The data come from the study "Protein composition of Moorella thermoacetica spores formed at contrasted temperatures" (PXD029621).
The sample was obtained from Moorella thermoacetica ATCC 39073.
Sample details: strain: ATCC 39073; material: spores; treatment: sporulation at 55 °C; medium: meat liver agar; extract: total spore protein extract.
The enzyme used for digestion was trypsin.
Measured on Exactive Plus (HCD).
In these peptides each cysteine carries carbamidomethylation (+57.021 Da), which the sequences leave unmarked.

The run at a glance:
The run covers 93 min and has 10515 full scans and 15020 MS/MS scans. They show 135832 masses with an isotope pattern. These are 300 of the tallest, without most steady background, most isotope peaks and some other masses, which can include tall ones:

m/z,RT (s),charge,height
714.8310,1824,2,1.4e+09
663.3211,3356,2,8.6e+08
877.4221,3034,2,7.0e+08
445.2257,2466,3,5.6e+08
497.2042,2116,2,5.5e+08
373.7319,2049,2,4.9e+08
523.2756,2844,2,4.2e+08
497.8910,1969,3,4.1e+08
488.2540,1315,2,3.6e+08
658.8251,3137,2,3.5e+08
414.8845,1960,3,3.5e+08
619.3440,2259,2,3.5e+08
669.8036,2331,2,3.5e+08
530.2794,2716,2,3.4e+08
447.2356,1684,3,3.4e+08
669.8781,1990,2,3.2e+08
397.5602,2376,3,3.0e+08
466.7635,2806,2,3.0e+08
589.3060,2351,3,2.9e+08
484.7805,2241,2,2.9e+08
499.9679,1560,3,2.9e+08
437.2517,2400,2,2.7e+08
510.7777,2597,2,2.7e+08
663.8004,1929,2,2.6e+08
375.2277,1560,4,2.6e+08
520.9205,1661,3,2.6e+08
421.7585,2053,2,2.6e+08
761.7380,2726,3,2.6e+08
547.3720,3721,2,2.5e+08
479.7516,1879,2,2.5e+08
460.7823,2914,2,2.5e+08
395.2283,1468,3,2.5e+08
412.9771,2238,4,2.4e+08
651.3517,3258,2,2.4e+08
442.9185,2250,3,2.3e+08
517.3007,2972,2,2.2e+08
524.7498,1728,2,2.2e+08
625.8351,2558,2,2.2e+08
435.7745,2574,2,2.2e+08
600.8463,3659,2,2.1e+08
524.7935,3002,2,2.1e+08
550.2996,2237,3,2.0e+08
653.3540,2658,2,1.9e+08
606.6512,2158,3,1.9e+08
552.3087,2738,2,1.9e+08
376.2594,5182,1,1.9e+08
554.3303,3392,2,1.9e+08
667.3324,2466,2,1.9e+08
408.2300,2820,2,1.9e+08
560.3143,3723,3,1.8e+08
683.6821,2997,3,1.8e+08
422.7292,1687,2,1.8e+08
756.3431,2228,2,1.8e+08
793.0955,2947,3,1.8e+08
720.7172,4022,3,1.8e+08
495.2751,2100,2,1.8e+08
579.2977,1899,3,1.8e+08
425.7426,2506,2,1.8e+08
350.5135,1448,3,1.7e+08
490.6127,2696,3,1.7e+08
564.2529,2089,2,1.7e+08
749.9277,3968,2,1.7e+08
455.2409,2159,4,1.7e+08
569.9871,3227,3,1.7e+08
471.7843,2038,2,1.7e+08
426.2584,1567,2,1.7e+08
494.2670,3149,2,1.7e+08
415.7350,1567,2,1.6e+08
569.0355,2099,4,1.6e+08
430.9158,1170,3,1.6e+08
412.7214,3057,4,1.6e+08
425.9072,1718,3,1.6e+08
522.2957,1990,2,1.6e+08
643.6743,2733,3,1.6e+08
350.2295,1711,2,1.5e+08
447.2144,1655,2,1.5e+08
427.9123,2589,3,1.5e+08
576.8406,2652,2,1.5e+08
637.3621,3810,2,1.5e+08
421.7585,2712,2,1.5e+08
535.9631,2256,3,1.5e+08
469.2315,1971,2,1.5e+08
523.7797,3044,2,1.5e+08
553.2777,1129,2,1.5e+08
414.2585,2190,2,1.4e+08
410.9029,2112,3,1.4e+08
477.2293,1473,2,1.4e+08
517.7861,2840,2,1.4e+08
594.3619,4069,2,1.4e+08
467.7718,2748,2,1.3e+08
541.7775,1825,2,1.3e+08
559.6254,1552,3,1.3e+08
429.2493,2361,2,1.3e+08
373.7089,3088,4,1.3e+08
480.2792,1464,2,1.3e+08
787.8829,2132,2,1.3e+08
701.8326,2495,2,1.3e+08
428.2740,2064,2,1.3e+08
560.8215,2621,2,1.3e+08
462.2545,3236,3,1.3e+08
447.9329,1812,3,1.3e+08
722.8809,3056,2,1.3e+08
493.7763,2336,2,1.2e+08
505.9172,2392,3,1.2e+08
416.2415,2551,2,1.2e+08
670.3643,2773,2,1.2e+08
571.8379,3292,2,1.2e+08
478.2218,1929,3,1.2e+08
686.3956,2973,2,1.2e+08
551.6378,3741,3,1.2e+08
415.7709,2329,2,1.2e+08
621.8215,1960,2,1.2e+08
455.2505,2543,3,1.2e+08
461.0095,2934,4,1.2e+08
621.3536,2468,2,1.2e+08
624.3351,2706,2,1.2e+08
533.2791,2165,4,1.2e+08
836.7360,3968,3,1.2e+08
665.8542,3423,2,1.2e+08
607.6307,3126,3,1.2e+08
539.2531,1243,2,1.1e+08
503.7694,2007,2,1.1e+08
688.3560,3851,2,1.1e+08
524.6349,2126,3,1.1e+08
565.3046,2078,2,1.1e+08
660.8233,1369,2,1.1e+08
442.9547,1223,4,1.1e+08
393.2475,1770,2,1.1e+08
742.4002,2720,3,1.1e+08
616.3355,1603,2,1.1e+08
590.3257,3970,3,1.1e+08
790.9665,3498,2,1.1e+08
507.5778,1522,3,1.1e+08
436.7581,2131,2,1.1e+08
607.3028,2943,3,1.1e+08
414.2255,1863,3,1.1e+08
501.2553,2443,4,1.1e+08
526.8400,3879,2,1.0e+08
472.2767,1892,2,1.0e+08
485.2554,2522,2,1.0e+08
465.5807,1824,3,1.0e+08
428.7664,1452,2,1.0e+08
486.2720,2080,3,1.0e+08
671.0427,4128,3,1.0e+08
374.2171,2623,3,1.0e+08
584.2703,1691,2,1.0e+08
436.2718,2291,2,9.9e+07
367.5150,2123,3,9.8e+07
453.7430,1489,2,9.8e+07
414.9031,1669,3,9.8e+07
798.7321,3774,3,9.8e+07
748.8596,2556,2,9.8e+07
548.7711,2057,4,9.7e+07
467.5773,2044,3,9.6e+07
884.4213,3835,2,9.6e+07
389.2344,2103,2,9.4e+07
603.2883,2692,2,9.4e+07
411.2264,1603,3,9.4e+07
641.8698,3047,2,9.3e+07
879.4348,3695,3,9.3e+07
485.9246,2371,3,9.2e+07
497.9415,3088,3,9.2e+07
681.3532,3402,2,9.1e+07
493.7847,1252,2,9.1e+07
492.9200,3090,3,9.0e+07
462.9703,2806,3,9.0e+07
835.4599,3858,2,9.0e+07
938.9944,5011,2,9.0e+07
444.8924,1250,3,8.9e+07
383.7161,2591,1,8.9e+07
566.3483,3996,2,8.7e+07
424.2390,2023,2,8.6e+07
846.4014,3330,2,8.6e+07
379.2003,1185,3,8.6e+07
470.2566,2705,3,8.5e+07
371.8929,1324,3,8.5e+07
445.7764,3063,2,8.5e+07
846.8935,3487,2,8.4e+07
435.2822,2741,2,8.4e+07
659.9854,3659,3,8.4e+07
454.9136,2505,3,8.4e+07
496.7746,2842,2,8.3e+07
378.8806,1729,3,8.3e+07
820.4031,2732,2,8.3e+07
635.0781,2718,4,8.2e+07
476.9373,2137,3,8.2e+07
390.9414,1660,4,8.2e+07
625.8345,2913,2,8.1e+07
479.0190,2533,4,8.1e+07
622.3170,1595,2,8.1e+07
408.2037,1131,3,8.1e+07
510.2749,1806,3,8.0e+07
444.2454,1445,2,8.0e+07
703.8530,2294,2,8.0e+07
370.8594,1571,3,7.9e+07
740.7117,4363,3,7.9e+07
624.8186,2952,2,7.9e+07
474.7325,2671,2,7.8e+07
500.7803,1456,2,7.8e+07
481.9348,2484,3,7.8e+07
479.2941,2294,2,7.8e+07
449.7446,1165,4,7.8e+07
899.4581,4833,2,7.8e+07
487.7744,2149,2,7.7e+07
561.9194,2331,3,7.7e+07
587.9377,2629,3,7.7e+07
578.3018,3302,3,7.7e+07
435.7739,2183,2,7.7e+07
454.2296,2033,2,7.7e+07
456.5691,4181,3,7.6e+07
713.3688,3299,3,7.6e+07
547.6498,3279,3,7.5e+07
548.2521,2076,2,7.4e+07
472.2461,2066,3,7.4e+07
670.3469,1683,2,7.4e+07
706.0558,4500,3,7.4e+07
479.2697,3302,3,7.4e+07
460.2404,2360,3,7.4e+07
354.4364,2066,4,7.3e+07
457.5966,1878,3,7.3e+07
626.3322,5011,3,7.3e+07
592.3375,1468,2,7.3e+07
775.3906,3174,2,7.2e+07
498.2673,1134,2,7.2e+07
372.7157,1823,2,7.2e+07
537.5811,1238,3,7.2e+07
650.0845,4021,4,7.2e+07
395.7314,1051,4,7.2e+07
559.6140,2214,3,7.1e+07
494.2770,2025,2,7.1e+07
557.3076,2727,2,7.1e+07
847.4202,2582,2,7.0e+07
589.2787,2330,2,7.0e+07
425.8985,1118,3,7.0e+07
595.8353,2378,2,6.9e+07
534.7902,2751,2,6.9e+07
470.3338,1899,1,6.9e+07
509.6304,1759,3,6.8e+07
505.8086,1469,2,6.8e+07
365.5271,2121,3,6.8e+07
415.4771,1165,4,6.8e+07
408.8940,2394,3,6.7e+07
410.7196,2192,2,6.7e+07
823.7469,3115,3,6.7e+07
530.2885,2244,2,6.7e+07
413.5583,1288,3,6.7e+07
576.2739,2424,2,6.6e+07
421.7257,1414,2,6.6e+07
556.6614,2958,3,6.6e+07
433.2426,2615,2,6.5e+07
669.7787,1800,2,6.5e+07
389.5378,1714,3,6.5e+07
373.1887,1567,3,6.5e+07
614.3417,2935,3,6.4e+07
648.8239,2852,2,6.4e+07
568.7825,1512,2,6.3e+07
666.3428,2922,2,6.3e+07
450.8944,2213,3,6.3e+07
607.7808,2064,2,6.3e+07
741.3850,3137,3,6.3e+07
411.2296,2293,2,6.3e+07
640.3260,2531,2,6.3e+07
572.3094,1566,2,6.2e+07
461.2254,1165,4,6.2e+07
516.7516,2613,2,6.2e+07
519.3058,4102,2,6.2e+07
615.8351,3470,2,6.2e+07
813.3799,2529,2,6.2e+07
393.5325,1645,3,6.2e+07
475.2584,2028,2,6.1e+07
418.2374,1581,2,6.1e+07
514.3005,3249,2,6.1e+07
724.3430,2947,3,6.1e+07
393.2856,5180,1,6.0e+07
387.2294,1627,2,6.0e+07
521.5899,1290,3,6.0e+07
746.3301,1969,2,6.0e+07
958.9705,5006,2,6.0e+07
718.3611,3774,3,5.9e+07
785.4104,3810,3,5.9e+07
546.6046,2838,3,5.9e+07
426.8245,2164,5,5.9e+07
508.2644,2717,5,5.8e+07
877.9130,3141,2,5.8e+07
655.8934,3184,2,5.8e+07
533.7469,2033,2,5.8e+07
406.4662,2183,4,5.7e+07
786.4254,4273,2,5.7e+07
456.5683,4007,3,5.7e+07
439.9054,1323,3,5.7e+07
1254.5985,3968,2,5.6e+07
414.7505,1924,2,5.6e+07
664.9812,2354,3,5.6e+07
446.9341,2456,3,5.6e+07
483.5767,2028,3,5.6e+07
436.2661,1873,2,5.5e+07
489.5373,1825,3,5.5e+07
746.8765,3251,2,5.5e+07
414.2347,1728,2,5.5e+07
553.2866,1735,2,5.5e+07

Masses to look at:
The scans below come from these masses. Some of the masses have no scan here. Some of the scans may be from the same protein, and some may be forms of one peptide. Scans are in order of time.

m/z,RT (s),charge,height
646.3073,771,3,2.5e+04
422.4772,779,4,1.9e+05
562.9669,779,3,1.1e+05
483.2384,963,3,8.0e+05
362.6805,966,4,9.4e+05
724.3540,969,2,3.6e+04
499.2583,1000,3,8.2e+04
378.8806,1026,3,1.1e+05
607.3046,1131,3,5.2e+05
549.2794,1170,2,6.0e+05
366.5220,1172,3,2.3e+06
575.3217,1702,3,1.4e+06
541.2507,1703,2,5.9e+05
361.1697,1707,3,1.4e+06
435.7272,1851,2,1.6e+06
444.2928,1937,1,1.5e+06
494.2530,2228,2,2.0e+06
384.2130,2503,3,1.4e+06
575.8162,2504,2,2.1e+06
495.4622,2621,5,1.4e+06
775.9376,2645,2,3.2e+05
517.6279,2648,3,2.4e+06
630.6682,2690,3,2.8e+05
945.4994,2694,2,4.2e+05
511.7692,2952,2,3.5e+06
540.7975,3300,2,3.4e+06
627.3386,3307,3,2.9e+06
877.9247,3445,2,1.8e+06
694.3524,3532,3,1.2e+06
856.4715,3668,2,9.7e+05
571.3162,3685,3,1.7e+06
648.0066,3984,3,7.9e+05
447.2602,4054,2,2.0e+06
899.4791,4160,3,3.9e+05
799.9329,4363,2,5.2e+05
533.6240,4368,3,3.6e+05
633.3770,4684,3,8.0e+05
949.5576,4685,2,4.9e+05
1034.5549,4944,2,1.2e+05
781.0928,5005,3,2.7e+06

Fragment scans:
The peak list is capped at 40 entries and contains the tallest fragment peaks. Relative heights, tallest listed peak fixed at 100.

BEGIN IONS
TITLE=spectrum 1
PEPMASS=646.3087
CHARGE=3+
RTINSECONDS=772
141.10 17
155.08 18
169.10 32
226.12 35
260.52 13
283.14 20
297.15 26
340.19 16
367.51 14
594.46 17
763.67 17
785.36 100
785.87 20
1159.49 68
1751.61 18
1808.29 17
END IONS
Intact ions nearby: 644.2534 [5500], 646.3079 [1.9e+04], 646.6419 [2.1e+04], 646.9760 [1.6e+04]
Top candidate: GPAAAPANKPDQGDNQETR
Match confidence: 0.90
Other possibilities: none close
Assignments:
y14++	785.36
y10	1159.49
b3	226.12
internal PA	169.10
b4	297.15
internal PAN	283.14
b2	155.08
internal PA-CO	141.10
internal NKP	340.19

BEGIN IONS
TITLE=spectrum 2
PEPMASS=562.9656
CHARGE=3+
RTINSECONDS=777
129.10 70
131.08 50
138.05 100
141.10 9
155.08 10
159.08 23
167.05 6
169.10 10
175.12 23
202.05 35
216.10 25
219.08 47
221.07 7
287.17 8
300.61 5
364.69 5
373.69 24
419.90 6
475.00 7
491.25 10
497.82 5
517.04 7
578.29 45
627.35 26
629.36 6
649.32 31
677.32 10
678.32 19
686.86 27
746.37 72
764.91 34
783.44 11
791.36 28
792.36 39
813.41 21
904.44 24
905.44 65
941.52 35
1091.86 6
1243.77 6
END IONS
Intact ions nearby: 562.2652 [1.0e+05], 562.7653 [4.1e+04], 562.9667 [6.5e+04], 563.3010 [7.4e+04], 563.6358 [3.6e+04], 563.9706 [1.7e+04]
Top candidate: SAGVDRQVKPASAASSR
Match confidence: 0.99
Other possibilities: none close
Assignments:
y8	746.37
a2	131.08
y6	578.29
b9	941.52
y15++	764.91
y7	649.32
y13++	686.86
b3	216.10
y8++	373.69
y1	175.12
b2	159.08
b8	813.41
internal PA	169.10
y5	491.25
internal PA-CO	141.10
y12++	629.36
y8-H2O++	364.69

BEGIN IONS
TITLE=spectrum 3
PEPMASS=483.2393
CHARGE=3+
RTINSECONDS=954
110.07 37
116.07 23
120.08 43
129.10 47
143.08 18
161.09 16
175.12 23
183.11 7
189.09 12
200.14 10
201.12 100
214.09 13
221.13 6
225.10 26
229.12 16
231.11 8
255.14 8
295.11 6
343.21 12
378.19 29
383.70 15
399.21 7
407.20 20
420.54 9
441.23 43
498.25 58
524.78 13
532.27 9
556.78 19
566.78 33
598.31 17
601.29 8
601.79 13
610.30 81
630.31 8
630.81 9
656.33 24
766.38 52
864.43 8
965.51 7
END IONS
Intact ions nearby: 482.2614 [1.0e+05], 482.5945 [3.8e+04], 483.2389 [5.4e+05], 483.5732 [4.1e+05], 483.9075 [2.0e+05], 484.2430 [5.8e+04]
Top candidate: STFM[Oxidation]AKPHEVER
Match confidence: 0.99
Other possibilities: none close
Assignments:
y6	766.38
imm(F)	120.08
imm(H)	110.07
y1	175.12
y9++	556.78
y10-CH4SO++	598.31
a2	161.09
y6++	383.70
y9-CH4SO++	524.78
b2	189.09
y4	532.27
y10++ M+1	630.81
y10+++	420.54
y10++	630.31
y8	965.51

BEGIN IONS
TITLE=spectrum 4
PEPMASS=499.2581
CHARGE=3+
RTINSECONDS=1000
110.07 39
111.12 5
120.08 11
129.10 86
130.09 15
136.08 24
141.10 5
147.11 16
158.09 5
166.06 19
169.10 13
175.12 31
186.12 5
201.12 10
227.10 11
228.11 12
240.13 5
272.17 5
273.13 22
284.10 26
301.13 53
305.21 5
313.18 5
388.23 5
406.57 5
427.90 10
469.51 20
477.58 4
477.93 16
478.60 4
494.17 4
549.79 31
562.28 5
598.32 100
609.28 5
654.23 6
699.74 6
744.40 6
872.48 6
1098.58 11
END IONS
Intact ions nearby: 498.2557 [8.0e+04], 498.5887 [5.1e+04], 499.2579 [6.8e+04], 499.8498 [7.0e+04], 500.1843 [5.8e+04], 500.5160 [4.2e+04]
Top candidate: YHPPEKQQEIAR
Match confidence: 0.90
Other possibilities: none close
Assignments:
y10++	598.32
b2	301.13
imm(H)	110.07
y9++	549.79
y1	175.12
imm(Y)	136.08
a2	273.13
y9	1098.58
internal PE	227.10
y6	744.40
y7	872.48
y1-NH3	158.09

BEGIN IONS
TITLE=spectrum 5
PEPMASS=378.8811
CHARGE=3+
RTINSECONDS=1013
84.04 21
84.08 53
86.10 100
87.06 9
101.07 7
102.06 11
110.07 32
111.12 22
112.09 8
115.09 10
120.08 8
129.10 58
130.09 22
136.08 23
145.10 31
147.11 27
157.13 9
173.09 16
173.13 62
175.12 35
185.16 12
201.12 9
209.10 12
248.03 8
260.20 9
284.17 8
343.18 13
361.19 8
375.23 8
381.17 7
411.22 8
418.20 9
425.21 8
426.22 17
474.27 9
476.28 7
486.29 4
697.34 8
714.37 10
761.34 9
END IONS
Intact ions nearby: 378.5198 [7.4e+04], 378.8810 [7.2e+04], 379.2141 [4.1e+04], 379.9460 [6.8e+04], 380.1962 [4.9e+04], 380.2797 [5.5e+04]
Top candidate: none found

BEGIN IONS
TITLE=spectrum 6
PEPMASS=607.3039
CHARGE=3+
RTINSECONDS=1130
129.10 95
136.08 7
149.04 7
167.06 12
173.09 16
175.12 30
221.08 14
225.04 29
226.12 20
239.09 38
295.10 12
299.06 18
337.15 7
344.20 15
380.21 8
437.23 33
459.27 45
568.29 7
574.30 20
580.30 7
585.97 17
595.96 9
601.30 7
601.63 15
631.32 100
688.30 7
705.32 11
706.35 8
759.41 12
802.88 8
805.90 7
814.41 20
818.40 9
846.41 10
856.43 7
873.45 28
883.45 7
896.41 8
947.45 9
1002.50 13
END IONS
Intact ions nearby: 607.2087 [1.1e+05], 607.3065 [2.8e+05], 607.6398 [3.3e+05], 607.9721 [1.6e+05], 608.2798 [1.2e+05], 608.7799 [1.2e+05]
Top candidate: KSEM[Oxidation]VNLENKGDGQVR
Match confidence: 0.99
Other possibilities: none close
Assignments:
y6	631.32
y4	459.27
y8++	437.23
y1	175.12
y8	873.45
y15-CH4SO++	814.41
y5	574.30
parent-CH4SO+++	585.97
b3++	173.09
parent-NH3+++	601.63
y9	1002.50
y7	759.41
b6	705.32
y15++	846.41
b7	818.40
b8	947.45
y14++	802.88
y7++	380.21
y8-NH3	856.43
b6-NH3	688.30
b8-CH4SO	883.45
parent-H2O+++	601.30

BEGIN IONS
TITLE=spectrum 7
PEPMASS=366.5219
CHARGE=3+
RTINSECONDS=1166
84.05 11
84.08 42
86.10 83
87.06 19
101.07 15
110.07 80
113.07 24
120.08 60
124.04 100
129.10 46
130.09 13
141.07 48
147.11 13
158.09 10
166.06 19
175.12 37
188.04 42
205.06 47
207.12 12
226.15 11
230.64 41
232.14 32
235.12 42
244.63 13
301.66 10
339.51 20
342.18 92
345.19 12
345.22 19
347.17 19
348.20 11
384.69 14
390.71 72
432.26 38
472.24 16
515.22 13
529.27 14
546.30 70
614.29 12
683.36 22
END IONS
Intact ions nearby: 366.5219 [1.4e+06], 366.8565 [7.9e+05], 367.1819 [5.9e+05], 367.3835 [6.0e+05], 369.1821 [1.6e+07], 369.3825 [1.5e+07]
Top candidate: GM[Oxidation]IPHNSLGR
Match confidence: 0.99
Other possibilities: none close
Assignments:
y6++	342.18
imm(L/I)	86.10
imm(H)	110.07
y7++	390.71
y5	546.30
b2-CH4SO	141.07
b2	205.06
internal PH	235.12
y4	432.26
y1	175.12
y2	232.14
y6	683.36
y3	345.22
imm(N)	87.06
y5-NH3	529.27
internal PH-CO	207.12
internal IPH	348.20
y1-NH3	158.09

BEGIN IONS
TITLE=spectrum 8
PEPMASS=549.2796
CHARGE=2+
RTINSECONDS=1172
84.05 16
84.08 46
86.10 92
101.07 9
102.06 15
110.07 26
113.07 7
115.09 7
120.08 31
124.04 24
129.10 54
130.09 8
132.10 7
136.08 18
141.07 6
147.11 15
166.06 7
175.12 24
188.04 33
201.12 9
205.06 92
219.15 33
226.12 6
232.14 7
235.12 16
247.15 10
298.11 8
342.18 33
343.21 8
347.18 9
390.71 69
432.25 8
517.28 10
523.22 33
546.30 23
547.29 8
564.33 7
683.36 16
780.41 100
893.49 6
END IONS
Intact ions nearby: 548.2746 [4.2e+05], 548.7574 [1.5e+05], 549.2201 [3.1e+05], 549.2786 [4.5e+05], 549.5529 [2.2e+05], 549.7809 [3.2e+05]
The same neutral mass as scan 7, at another charge and at about the same time. Recurring here: scan 7's b2, y1, y2, y4, y5, y6, y6++ and y7++.
Top candidate: GM[Oxidation]IPHNSLGR
Match confidence: 0.99
Other possibilities: none close
Assignments:
y7	780.41
imm(L/I)	86.10
b2	205.06
y7++	390.71
y6++	342.18
imm(H)	110.07
y1	175.12
y5	546.30
y6	683.36
internal PH	235.12
parent-CH4SO++	517.28
internal SL	201.12
y4	432.25
y2	232.14
b2-CH4SO	141.07
y8	893.49

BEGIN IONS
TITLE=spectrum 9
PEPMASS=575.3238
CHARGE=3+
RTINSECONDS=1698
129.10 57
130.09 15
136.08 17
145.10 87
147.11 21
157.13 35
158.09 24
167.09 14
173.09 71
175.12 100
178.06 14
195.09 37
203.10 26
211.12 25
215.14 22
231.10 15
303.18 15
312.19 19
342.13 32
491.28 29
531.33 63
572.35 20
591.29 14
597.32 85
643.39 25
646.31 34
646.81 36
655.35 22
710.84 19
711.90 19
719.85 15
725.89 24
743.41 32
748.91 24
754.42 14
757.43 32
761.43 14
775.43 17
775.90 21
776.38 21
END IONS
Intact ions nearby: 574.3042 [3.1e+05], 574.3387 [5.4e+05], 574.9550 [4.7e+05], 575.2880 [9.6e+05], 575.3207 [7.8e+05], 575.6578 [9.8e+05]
Top candidate: ARQEVAVARPDGSLVR
Match confidence: 0.90
Other possibilities: none close
Assignments:
y1	175.12
b11++	597.32
y5	531.33
y7	743.41
b9++	491.28
b2-NH3	211.12
y14++	748.91
y1-NH3	158.09
b14++	725.89
b6	655.35
b15++	775.43
b7	754.42

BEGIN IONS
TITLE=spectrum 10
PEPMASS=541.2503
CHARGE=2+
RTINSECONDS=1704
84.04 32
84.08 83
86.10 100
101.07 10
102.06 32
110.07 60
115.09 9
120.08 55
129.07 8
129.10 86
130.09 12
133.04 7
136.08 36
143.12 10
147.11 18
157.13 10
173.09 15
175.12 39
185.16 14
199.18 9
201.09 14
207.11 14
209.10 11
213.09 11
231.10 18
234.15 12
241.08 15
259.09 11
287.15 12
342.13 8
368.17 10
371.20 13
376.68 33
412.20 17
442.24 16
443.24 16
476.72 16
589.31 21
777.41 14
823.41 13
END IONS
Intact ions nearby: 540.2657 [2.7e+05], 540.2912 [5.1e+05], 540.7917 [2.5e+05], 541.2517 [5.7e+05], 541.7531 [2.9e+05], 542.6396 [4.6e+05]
Top candidate: EESFFAHSK
Match confidence: 0.99
Other possibilities: none close
Assignments:
y1-H2O	129.10
imm(K-NH3)	84.08
imm(H)	110.07
imm(F)	120.08
imm(E-H2O)	84.04
a1	102.06
y5	589.31
y1	147.11
a2	231.10
y7++	412.20
y4	442.24
y8++	476.72
b2-H2O	241.08
y7	823.41
y3	371.20
y1-NH3	130.09
y2	234.15
b2	259.09

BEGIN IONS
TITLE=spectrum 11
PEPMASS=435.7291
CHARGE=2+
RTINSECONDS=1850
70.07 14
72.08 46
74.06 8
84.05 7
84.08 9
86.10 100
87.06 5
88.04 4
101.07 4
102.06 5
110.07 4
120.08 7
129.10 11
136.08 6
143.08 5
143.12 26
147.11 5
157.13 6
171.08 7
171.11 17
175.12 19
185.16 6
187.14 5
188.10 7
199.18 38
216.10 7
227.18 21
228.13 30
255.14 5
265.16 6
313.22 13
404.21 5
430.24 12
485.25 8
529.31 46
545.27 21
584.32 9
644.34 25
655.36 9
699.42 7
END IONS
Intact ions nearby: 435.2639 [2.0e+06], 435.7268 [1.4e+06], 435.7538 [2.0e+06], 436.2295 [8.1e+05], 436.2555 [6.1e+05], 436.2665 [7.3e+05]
Top candidate: NTAVFYR
Match confidence: 0.99
Other possibilities: none close
Assignments:
imm(V)	72.08
y1	175.12
y4	584.32
y5	655.36
y3	485.25
imm(T)	74.06
imm(F)	120.08
a2	188.10
b2	216.10
imm(Y)	136.08
a1	87.06

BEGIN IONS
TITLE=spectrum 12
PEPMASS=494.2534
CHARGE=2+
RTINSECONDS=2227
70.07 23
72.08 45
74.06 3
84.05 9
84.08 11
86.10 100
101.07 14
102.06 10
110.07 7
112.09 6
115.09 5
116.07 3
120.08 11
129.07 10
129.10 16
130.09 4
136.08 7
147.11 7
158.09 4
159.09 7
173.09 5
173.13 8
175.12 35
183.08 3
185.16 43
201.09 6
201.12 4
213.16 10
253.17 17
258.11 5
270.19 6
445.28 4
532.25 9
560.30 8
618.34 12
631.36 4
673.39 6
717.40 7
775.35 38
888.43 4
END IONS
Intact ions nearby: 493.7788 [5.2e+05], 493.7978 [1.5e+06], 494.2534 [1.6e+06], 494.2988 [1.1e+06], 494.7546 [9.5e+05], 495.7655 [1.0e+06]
Top candidate: VLGWNQDR
Match confidence: 0.99
Other possibilities: none close
Assignments:
imm(L/I)	86.10
imm(V)	72.08
a2	185.16
y6	775.35
y1	175.12
imm(Q)	101.07
b2	213.16
y4	532.25
imm(Q-NH3)	84.05
imm(W)	159.09
imm(R-NH3)	112.09
y1-NH3	158.09
y7	888.43

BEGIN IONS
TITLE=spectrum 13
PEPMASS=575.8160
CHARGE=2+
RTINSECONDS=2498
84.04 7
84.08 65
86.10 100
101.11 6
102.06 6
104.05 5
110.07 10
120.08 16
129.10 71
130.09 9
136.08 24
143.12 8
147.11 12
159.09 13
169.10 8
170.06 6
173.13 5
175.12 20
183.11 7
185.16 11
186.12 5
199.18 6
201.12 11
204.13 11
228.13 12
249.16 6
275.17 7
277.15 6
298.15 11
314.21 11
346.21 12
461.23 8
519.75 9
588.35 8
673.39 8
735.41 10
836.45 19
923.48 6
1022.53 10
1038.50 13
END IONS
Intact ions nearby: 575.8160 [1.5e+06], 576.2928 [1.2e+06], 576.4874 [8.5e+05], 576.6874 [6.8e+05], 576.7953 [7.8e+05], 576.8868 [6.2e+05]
Top candidate: KWYVIDAAGK
Match confidence: 0.99
Other possibilities: none close
Assignments:
imm(L/I)	86.10
y1-H2O	129.10
imm(K-NH3)	84.08
imm(Y)	136.08
y8	836.45
imm(W)	159.09
y4	346.21
y1	147.11
y2	204.13
b2-NH3	298.15
y9	1022.53
y1-NH3	130.09
y7	673.39
y5	461.23
y3	275.17
a1	101.11
y2-H2O	186.12

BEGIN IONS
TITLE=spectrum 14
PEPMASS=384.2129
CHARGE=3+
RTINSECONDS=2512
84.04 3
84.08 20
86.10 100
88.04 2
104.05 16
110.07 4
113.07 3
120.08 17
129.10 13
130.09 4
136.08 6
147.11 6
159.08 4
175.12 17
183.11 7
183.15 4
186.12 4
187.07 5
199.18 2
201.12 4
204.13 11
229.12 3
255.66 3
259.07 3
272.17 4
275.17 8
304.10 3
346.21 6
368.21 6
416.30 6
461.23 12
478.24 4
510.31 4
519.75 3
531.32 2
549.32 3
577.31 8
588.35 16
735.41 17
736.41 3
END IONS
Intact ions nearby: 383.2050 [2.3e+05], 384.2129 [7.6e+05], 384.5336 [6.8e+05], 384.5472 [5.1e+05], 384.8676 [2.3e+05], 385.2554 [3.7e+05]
The same neutral mass as scan 13, at another charge and at about the same time. Shared peaks include that scan's y1, y2, y3, y4 and y5.
Top candidate: KWYVIDAAGK
Match confidence: 0.99
Other possibilities: none close
Assignments:
imm(L/I)	86.10
imm(K-NH3)	84.08
y1-H2O	129.10
y5	461.23
y2	204.13
b4	577.31
y3	275.17
imm(Y)	136.08
y4	346.21
y1	147.11
internal DA	187.07
internal DA-CO	159.08
y1-NH3	130.09
b3	478.24
internal ID-CO	201.12
y2-H2O	186.12
a4	549.32
internal ID	229.12
imm(D)	88.04

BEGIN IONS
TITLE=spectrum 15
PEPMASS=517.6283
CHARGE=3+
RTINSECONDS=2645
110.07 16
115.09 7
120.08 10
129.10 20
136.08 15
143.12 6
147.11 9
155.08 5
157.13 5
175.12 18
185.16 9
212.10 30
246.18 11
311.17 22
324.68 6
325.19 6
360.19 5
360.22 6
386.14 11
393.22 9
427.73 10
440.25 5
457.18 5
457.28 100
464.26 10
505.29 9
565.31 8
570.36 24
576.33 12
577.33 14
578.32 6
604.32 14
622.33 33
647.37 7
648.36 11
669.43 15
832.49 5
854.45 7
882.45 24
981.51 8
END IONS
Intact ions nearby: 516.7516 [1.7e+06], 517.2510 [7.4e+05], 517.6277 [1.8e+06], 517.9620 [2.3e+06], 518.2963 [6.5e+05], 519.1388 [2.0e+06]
Top candidate: AAIHATGPYVIPNVK
Match confidence: 0.99
Other possibilities: none close
Assignments:
y4	457.28
b7	622.33
internal PN	212.10
y5	570.36
b9	882.45
internal PNV	311.17
y1-H2O	129.10
imm(H)	110.07
imm(Y)	136.08
y6	669.43
b7-H2O	604.32
y12++	648.36
y2	246.18
b5	464.26
b4	393.22
y1	147.11
b6	565.31
b10	981.51
a2	115.09
a9	854.45
internal IPN	325.19
y3	360.22
y7	832.49
b8++	360.19
internal GP	155.08
y4-NH3	440.25

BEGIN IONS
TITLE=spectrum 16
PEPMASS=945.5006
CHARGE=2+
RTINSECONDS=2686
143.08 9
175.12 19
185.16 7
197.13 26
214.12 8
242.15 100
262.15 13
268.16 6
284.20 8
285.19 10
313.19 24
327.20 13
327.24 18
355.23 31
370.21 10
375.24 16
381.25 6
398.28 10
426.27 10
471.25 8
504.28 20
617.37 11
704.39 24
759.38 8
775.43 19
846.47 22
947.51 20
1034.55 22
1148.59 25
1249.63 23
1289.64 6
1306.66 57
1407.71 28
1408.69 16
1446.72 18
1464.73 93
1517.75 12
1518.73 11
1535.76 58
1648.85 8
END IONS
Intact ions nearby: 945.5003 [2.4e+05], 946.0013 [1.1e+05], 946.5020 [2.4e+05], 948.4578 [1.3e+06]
Top candidate: AAVIAGTGTNSTAASIELSR
Match confidence: 0.99
Other possibilities: none close
Assignments:
b3	242.15
y15	1464.73
y16	1535.76
y13	1306.66
b4	355.23
y14	1407.71
y11	1148.59
y6	704.39
y12	1249.63
y8	846.47
y10	1034.55
y9	947.51
y4	504.28
y1	175.12
y7	775.43
a4	327.24
y15-H2O	1446.72
y3	375.24
y2	262.15
y16-H2O	1517.75
y16-NH3	1518.73
y5	617.37
a5	398.28
b5	426.27
b2	143.08
internal AVI	284.20
y16-H2O++	759.38
y17	1648.85
y13-NH3	1289.64

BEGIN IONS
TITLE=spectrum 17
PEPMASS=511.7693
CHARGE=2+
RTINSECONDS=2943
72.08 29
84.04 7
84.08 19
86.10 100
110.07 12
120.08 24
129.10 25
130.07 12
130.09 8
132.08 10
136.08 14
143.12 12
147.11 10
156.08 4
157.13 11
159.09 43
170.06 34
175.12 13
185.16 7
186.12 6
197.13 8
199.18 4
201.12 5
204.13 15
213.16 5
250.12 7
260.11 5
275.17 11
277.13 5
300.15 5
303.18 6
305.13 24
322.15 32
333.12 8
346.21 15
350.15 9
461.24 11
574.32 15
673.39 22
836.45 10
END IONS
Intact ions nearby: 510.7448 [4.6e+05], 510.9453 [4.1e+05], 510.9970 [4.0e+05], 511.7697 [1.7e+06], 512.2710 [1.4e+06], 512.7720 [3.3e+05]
Against scan 14, the neutral mass is about 128.09 Da lighter. The peaks in common include scan 14's y1, y2, y3, y4 and y5. Moved by the same mass: that scan's b3 to 350.15 (b2 here).
Top candidate: WYVIDAAGK
Match confidence: 0.99
Other possibilities: none close
Assignments:
imm(L/I)	86.10
imm(W)	159.09
a2	322.15
imm(V)	72.08
y1-H2O	129.10
y7	673.39
imm(K-NH3)	84.08
y2	204.13
y6	574.32
y4	346.21
imm(Y)	136.08
y5	461.24
y3	275.17
y8	836.45
y1	147.11
b2	350.15
y1-NH3	130.09
internal VI-CO	185.16
y2-H2O	186.12
internal VI	213.16
internal IDA	300.15

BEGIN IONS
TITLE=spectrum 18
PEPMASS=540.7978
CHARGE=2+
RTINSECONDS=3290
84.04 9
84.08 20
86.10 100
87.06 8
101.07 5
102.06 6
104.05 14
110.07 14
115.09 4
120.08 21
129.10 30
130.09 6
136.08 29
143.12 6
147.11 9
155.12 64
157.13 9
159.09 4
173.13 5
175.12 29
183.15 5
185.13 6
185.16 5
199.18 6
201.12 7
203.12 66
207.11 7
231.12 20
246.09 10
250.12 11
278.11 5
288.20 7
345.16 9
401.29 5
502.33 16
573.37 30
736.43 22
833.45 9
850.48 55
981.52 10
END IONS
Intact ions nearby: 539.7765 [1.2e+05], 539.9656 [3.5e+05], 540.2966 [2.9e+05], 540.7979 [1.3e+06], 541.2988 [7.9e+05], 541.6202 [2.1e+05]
Top candidate: VMNYATLLR
Match confidence: 0.99
Other possibilities: none close
Assignments:
imm(L/I)	86.10
a2	203.12
y7	850.48
y5	573.37
imm(Y)	136.08
y1	175.12
y6	736.43
b2	231.12
y4	502.33
imm(M)	104.05
internal NY-CO	250.12
y8	981.52
internal MN	246.09
b3	345.16
y7-NH3	833.45
imm(N)	87.06
y2	288.20
internal NY	278.11
y3	401.29

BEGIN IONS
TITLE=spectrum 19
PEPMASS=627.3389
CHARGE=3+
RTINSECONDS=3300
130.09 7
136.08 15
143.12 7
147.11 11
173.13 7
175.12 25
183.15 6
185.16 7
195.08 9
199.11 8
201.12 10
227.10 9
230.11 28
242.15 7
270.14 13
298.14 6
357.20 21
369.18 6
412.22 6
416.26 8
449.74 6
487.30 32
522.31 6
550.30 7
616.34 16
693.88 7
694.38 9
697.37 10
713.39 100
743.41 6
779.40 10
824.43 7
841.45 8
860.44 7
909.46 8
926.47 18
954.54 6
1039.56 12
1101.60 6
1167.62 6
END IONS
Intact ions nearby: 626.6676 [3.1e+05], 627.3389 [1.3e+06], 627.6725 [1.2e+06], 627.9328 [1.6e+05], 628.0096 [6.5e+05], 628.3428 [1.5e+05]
Top candidate: TQLLDHAFLQPEAAVAR
Match confidence: 0.99
Other possibilities: none close
Assignments:
y7	713.39
y5	487.30
b2	230.11
y1	175.12
y7++	357.20
b8	926.47
y6	616.34
b9	1039.56
b7	779.40
b12++	697.37
internal PE	227.10
internal PE-CO	199.11
y4	416.26
y8	841.45
y8-NH3	824.43
internal QL	242.15
internal PEAA	369.18
y8-H2O++	412.22
y9	954.54
internal PEA	298.14
b10	1167.62
y10	1101.60

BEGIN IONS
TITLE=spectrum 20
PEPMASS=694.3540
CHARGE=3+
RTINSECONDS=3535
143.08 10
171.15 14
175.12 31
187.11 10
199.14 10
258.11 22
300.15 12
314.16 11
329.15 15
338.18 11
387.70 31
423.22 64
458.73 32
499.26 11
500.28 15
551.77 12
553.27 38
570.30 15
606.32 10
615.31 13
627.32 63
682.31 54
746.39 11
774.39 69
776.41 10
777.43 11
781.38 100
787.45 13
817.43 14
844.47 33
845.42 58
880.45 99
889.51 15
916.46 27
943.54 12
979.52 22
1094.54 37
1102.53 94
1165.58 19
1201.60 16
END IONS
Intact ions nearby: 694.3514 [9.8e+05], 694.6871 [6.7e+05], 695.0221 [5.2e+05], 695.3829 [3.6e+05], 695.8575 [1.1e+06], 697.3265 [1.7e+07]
Top candidate: RGDVAAGFAAADVVVENTYR
Match confidence: 0.99
Other possibilities: none close
Assignments:
y6	781.38
y7	880.45
b12	1102.53
b8	774.39
b9++	423.22
b7	627.32
b9	845.42
y5	682.31
y4	553.27
y9	1094.54
b10++	458.73
b8++	387.70
y1	175.12
b10	916.46
y8	979.52
internal AAD	258.11
y10	1165.58
b13	1201.60
internal AAAD	329.15
b6	570.30
internal VV-CO	171.15
a9	817.43
b12++	551.77
b5	499.26
b7++	314.16
a8	746.39
y2	338.18
internal VV	199.14
internal AA	143.08

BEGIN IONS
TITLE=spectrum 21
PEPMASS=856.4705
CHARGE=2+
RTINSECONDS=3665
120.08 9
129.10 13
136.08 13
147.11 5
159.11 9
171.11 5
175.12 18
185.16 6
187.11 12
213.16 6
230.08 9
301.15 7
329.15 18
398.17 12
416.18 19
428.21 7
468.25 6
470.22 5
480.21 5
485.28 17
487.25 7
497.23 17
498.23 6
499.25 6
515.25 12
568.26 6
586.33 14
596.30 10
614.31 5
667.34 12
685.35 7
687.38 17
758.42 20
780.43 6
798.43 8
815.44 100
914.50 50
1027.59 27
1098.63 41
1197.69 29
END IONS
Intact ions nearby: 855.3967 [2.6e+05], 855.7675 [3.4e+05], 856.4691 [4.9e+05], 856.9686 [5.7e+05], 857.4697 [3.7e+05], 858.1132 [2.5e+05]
Top candidate: SVNDVVALVGATTPAAAR
Match confidence: 0.99
Other possibilities: none close
Assignments:
y9	815.44
y10	914.50
y12	1098.63
y13	1197.69
y11	1027.59
y8	758.42
b4	416.18
y1	175.12
internal VND	329.15
y7	687.38
b5-H2O	497.23
y5	485.28
y6	586.33
b2	187.11
b5	515.25
b4-H2O	398.17
b7-H2O	667.34
b6-H2O	596.30
internal ND	230.08
a2	159.11
b8	798.43
internal VNDV	428.21
a5	487.25
b3	301.15
b7	685.35
b8-H2O	780.43
internal LV-CO	185.16
internal LV	213.16
y5-NH3	468.25
internal VA	171.11
b6	614.31

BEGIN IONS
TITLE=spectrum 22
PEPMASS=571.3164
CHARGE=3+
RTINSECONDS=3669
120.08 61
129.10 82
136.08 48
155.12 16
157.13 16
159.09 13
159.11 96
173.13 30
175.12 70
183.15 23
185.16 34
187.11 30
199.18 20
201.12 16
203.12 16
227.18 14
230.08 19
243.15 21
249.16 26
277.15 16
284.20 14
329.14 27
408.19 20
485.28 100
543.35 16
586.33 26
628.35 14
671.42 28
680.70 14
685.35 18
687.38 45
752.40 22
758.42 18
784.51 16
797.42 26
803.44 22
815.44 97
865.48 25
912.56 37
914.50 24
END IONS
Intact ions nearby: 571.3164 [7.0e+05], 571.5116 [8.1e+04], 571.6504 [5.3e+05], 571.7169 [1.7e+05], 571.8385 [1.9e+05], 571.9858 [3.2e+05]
Same neutral mass as scan 21, at another charge and at about the same time. Shared peaks include that scan's b7, y1, y5, y6, y7, y8, y9 and y10.
Top candidate: SVNDVVALVGATTPAAAR
Match confidence: 0.99
Other possibilities: none close
Assignments:
y5	485.28
y9	815.44
a2	159.11
y1	175.12
y7	687.38
b2	187.11
internal VND	329.14
y6	586.33
y9-H2O	797.42
y10	914.50
y5++	243.15
internal ND	230.08
y8	758.42
b7	685.35
internal VAL	284.20

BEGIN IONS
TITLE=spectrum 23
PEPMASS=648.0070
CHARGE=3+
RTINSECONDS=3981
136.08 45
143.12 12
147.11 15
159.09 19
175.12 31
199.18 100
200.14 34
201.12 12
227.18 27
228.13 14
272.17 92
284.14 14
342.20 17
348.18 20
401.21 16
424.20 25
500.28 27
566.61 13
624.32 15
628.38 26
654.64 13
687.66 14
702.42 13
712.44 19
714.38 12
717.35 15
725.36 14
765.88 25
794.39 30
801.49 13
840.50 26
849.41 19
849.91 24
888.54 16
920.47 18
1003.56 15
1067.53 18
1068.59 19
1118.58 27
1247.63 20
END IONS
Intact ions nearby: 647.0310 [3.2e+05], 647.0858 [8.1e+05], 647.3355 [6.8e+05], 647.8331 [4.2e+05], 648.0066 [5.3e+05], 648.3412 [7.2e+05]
Top candidate: LIQGPWEDDFLKVEPR
Match confidence: 0.99
Other possibilities: none close
Assignments:
a2	199.18
y2	272.17
y1	175.12
y13++	794.39
y4	500.28
y9	1118.58
b2	227.18
y5	628.38
y12++	765.88
y14-NH3++	849.91
y10	1247.63
y14-H2O++	849.41
imm(W)	159.09
y3	401.21
y11++	717.35
y8	1003.56
y10++	624.32
internal PW	284.14

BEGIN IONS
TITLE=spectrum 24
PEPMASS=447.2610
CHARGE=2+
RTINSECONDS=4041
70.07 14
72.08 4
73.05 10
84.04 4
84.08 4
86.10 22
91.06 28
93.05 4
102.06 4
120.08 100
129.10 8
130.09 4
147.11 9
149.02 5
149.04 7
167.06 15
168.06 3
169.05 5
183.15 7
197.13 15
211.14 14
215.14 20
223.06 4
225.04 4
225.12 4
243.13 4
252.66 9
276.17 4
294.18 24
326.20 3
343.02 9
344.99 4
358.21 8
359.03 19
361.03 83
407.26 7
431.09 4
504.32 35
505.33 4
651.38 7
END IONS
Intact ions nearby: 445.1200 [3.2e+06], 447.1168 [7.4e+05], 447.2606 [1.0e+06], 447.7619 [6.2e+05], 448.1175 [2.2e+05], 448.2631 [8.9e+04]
Top candidate: ELFPLFK
Match confidence: 0.99
Other possibilities: none close
Assignments:
imm(F)	120.08
y4	504.32
y2	294.18
imm(L/I)	86.10
a2	215.14
imm(P)	70.07
internal PL	211.14
y1	147.11
y4++	252.66
internal LFP	358.21
y1-H2O	129.10
y5	651.38
internal PL-CO	183.15
y3	407.26
imm(K-NH3)	84.08
y2-H2O	276.17
imm(E-H2O)	84.04
b2-H2O	225.12
b2	243.13
a1	102.06
y1-NH3	130.09
y5++	326.20

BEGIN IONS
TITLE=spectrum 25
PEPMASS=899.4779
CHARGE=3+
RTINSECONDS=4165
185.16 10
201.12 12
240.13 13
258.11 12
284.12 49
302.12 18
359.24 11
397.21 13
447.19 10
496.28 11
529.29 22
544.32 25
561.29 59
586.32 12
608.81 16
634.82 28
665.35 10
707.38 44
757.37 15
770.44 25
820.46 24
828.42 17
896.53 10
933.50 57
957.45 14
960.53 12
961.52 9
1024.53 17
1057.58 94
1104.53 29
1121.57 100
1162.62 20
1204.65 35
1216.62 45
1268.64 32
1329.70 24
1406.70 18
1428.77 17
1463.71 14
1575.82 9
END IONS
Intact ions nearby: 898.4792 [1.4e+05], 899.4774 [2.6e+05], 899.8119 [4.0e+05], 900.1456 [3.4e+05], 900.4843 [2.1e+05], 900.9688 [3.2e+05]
Top candidate: AKVTGEAIYPADIVFPGM[Oxidation]IYGQAIR
Match confidence: 0.99
Other possibilities: none close
Assignments:
y10	1121.57
y10-CH4SO	1057.58
y10++	561.29
b9	933.50
internal PAD	284.12
b12	1216.62
y6	707.38
y11-CH4SO	1204.65
y11	1268.64
y11++	634.82
b8	770.44
y5	544.32
y7	820.46
b13	1329.70
y10-CH4SO++	529.29
internal PGM[Oxidation]	302.12
b14	1428.77
y9	1024.53
b12++	608.81
internal PADI	397.21
internal GEA	258.11
y9-CH4SO	960.53
b6	586.32
internal VT	201.12
y3	359.24
internal YPAD	447.19
b13++	665.35
b15	1575.82

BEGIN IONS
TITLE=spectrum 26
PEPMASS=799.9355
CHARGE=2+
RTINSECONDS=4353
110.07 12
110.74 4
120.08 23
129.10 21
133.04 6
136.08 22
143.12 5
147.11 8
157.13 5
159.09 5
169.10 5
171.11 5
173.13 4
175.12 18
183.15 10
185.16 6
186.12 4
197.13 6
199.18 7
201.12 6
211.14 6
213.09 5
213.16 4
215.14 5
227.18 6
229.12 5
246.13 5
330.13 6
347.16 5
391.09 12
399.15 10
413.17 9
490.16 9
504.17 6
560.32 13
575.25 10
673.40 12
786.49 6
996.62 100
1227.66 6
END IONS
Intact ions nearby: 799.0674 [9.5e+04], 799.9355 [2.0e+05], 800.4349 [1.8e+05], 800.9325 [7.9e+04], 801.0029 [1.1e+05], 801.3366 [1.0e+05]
Top candidate: VDDCIPLLLGSVAAR
Match confidence: 0.99
Other possibilities: none close
Assignments:
y10	996.62
y1	175.12
y6	560.32
internal DDC	391.09
y7	673.40
b4	490.16
b3	330.13
imm(C(cam))	133.04
y8	786.49
internal DDCI	504.17

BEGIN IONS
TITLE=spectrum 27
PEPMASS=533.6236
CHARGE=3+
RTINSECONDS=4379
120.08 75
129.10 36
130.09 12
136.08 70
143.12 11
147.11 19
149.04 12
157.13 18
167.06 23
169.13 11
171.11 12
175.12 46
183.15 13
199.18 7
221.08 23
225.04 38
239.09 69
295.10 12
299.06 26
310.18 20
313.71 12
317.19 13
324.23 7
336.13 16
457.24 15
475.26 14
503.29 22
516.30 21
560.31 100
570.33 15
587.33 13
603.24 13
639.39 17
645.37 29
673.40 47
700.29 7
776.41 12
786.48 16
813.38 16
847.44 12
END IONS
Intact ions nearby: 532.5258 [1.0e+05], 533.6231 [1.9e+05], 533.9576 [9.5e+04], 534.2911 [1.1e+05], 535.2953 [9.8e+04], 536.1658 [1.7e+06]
Same neutral mass as scan 26, in a different charge state and at about the same time. Recurring here: that scan's y1, y6, y7 and y8.
Top candidate: VDDCIPLLLGSVAAR
Match confidence: 0.99
Other possibilities: none close
Assignments:
y6	560.31
y7	673.40
y1	175.12
y5	503.29
y8	786.48
b7	813.38
y3	317.19
b5	603.24
b6	700.29
internal IPL	324.23

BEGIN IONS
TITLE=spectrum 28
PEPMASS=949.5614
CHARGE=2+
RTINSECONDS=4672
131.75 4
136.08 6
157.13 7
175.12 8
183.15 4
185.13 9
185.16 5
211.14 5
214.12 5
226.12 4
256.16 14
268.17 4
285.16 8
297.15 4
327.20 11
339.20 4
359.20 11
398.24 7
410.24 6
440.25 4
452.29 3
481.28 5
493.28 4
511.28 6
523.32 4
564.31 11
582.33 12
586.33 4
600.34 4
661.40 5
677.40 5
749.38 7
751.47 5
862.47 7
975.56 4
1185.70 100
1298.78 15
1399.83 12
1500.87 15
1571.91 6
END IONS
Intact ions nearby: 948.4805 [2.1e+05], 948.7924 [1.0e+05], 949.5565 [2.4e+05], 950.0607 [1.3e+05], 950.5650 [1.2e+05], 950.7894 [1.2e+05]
Top candidate: AIAAATTLPIILYNIPSR
Match confidence: 0.99
Other possibilities: none close
Assignments:
y10	1185.70
y13	1500.87
y11	1298.78
b3	256.16
b7-H2O	582.33
y12	1399.83
y3	359.20
b4	327.20
b2	185.13
y1	175.12
y7	862.47
b5	398.24
a2	157.13
y14	1571.91
imm(Y)	136.08
internal AAA	214.12
b6-H2O	481.28
internal LP	211.14
y8	975.56
y5	586.33
internal LP-CO	183.15
b7	600.34

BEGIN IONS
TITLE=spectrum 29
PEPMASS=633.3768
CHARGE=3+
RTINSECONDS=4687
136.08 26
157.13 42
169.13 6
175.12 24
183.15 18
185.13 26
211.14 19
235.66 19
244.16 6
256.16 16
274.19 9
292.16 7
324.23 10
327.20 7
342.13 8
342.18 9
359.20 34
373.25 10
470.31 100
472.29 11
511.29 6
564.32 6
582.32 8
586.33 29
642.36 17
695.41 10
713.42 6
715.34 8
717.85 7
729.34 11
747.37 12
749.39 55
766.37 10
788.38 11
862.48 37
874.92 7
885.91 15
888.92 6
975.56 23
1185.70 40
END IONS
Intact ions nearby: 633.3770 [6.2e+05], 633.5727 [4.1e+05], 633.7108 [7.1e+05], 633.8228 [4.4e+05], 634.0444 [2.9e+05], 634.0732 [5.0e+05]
The same neutral mass as scan 28, at another charge and at about the same time. The peaks in common include that scan's b3, b4, y1, y3, y5, y7, y8 and y10.
Top candidate: AIAAATTLPIILYNIPSR
Match confidence: 0.99
Other possibilities: none close
Assignments:
y6	749.39
a2	157.13
y10	1185.70
y7	862.48
y3	359.20
y5	586.33
imm(Y)	136.08
b2	185.13
y1	175.12
y8	975.56
internal LP	211.14
internal LP-CO	183.15
b3	256.16
y4	472.29
b8-H2O	695.41
internal LPI	324.23
y3-NH3	342.18
b7-H2O	582.32
b4	327.20
b8	713.42

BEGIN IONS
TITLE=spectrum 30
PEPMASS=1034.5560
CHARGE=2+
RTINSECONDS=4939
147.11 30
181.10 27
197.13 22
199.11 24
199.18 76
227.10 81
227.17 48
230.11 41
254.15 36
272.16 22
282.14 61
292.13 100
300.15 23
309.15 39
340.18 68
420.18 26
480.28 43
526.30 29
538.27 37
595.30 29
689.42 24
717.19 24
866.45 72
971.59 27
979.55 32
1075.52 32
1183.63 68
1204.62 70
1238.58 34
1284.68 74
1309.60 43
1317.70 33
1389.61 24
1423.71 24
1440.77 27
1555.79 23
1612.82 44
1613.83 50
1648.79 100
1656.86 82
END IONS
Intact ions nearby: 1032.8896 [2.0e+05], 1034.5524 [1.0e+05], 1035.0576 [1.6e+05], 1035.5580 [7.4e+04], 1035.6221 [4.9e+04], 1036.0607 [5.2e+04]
Top candidate: unknown

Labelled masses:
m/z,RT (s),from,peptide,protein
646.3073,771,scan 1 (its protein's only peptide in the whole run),GPAAAPANKPDQGDNQETR,RsgI N-terminal anti-sigma domain-containing protein (Q2RHU0) (rests on one peptide)
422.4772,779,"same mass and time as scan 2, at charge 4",SAGVDRQVKPASAASSR,DUF1638 domain-containing protein (Q2RIW3)
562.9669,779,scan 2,SAGVDRQVKPASAASSR,DUF1638 domain-containing protein (Q2RIW3)
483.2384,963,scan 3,STFM[Oxidation]AKPHEVER,rplM
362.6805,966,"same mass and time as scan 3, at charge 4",STFM[Oxidation]AKPHEVER,rplM
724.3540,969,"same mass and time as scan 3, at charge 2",STFM[Oxidation]AKPHEVER,rplM
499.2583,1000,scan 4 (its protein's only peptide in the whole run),YHPPEKQQEIAR,GTP diphosphokinase (Q2RHV7) (rests on one peptide)
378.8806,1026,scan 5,not assigned,-
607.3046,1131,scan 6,KSEM[Oxidation]VNLENKGDGQVR,bipA
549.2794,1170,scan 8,GM[Oxidation]IPHNSLGR,rplM
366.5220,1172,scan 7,GM[Oxidation]IPHNSLGR,rplM
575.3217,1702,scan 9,ARQEVAVARPDGSLVR,bipA
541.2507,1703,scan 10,EESFFAHSK,Purine hydroxylase alpha subunit apoprotein (Q2RJ49)
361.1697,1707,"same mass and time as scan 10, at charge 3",EESFFAHSK,Purine hydroxylase alpha subunit apoprotein (Q2RJ49)
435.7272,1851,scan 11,NTAVFYR,bipA
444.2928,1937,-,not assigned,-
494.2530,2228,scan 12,VLGWNQDR,Purine hydroxylase alpha subunit apoprotein (Q2RJ49)
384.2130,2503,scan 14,KWYVIDAAGK,rplM
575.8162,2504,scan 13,KWYVIDAAGK,rplM
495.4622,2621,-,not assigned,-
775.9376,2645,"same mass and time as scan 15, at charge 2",AAIHATGPYVIPNVK,Purine hydroxylase alpha subunit apoprotein (Q2RJ49)
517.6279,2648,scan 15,AAIHATGPYVIPNVK,Purine hydroxylase alpha subunit apoprotein (Q2RJ49)
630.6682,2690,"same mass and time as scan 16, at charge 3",AAVIAGTGTNSTAASIELSR,dapA
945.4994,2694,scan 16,AAVIAGTGTNSTAASIELSR,dapA
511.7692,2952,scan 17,WYVIDAAGK,rplM
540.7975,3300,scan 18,VMNYATLLR,rplM
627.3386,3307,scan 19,TQLLDHAFLQPEAAVAR,Purine hydroxylase alpha subunit apoprotein (Q2RJ49)
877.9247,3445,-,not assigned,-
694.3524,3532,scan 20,RGDVAAGFAAADVVVENTYR,Purine hydroxylase alpha subunit apoprotein (Q2RJ49)
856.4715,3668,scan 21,SVNDVVALVGATTPAAAR,Purine hydroxylase alpha subunit apoprotein (Q2RJ49)
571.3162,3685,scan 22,SVNDVVALVGATTPAAAR,Purine hydroxylase alpha subunit apoprotein (Q2RJ49)
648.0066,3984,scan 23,LIQGPWEDDFLKVEPR,DUF1638 domain-containing protein (Q2RIW3)
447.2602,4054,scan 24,ELFPLFK,dapA
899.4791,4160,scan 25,AKVTGEAIYPADIVFPGM[Oxidation]IYGQAIR,Purine hydroxylase alpha subunit apoprotein (Q2RJ49)
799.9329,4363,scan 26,VDDCIPLLLGSVAAR,DUF1638 domain-containing protein (Q2RIW3)
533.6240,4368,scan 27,VDDCIPLLLGSVAAR,DUF1638 domain-containing protein (Q2RIW3)
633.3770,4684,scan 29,AIAAATTLPIILYNIPSR,dapA
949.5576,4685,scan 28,AIAAATTLPIILYNIPSR,dapA
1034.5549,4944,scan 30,not assigned,-
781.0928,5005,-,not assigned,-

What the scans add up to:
- Scans 2, 23, 26 and 27: 3 peptides of DUF1638 domain-containing protein (Moth_1313, Q2RIW3). These scans cover residues 82-96, 160-176 and 210-225 of its 241 residues.
- Scans 3, 7, 8, 13, 14, 17 and 18: 5 peptides of Large ribosomal subunit protein uL13 (rplM, Q2RFT2). These scans cover residues 2-23, 86-94 and 107-116 of its 144 residues.
- Scans 6, 9 and 11: 3 peptides of Large ribosomal subunit assembly factor BipA (bipA, Q2RH95). These scans cover residues 61-67, 234-249 and 424-439 of its 592 residues.
- Scans 10, 12, 15, 19, 20, 21, 22 and 25: 7 peptides of Purine hydroxylase alpha subunit apoprotein (Moth_1226, Q2RJ49). These scans cover residues 15-39, 93-110, 155-191, 217-224, 266-274 and 317-331 of its 426 residues.
- Scans 16, 24, 28 and 29: 3 peptides of 4-hydroxy-tetrahydrodipicolinate synthase (dapA, Q2RJK7). These scans cover residues 72-91, 122-139 and 236-242 of its 292 residues.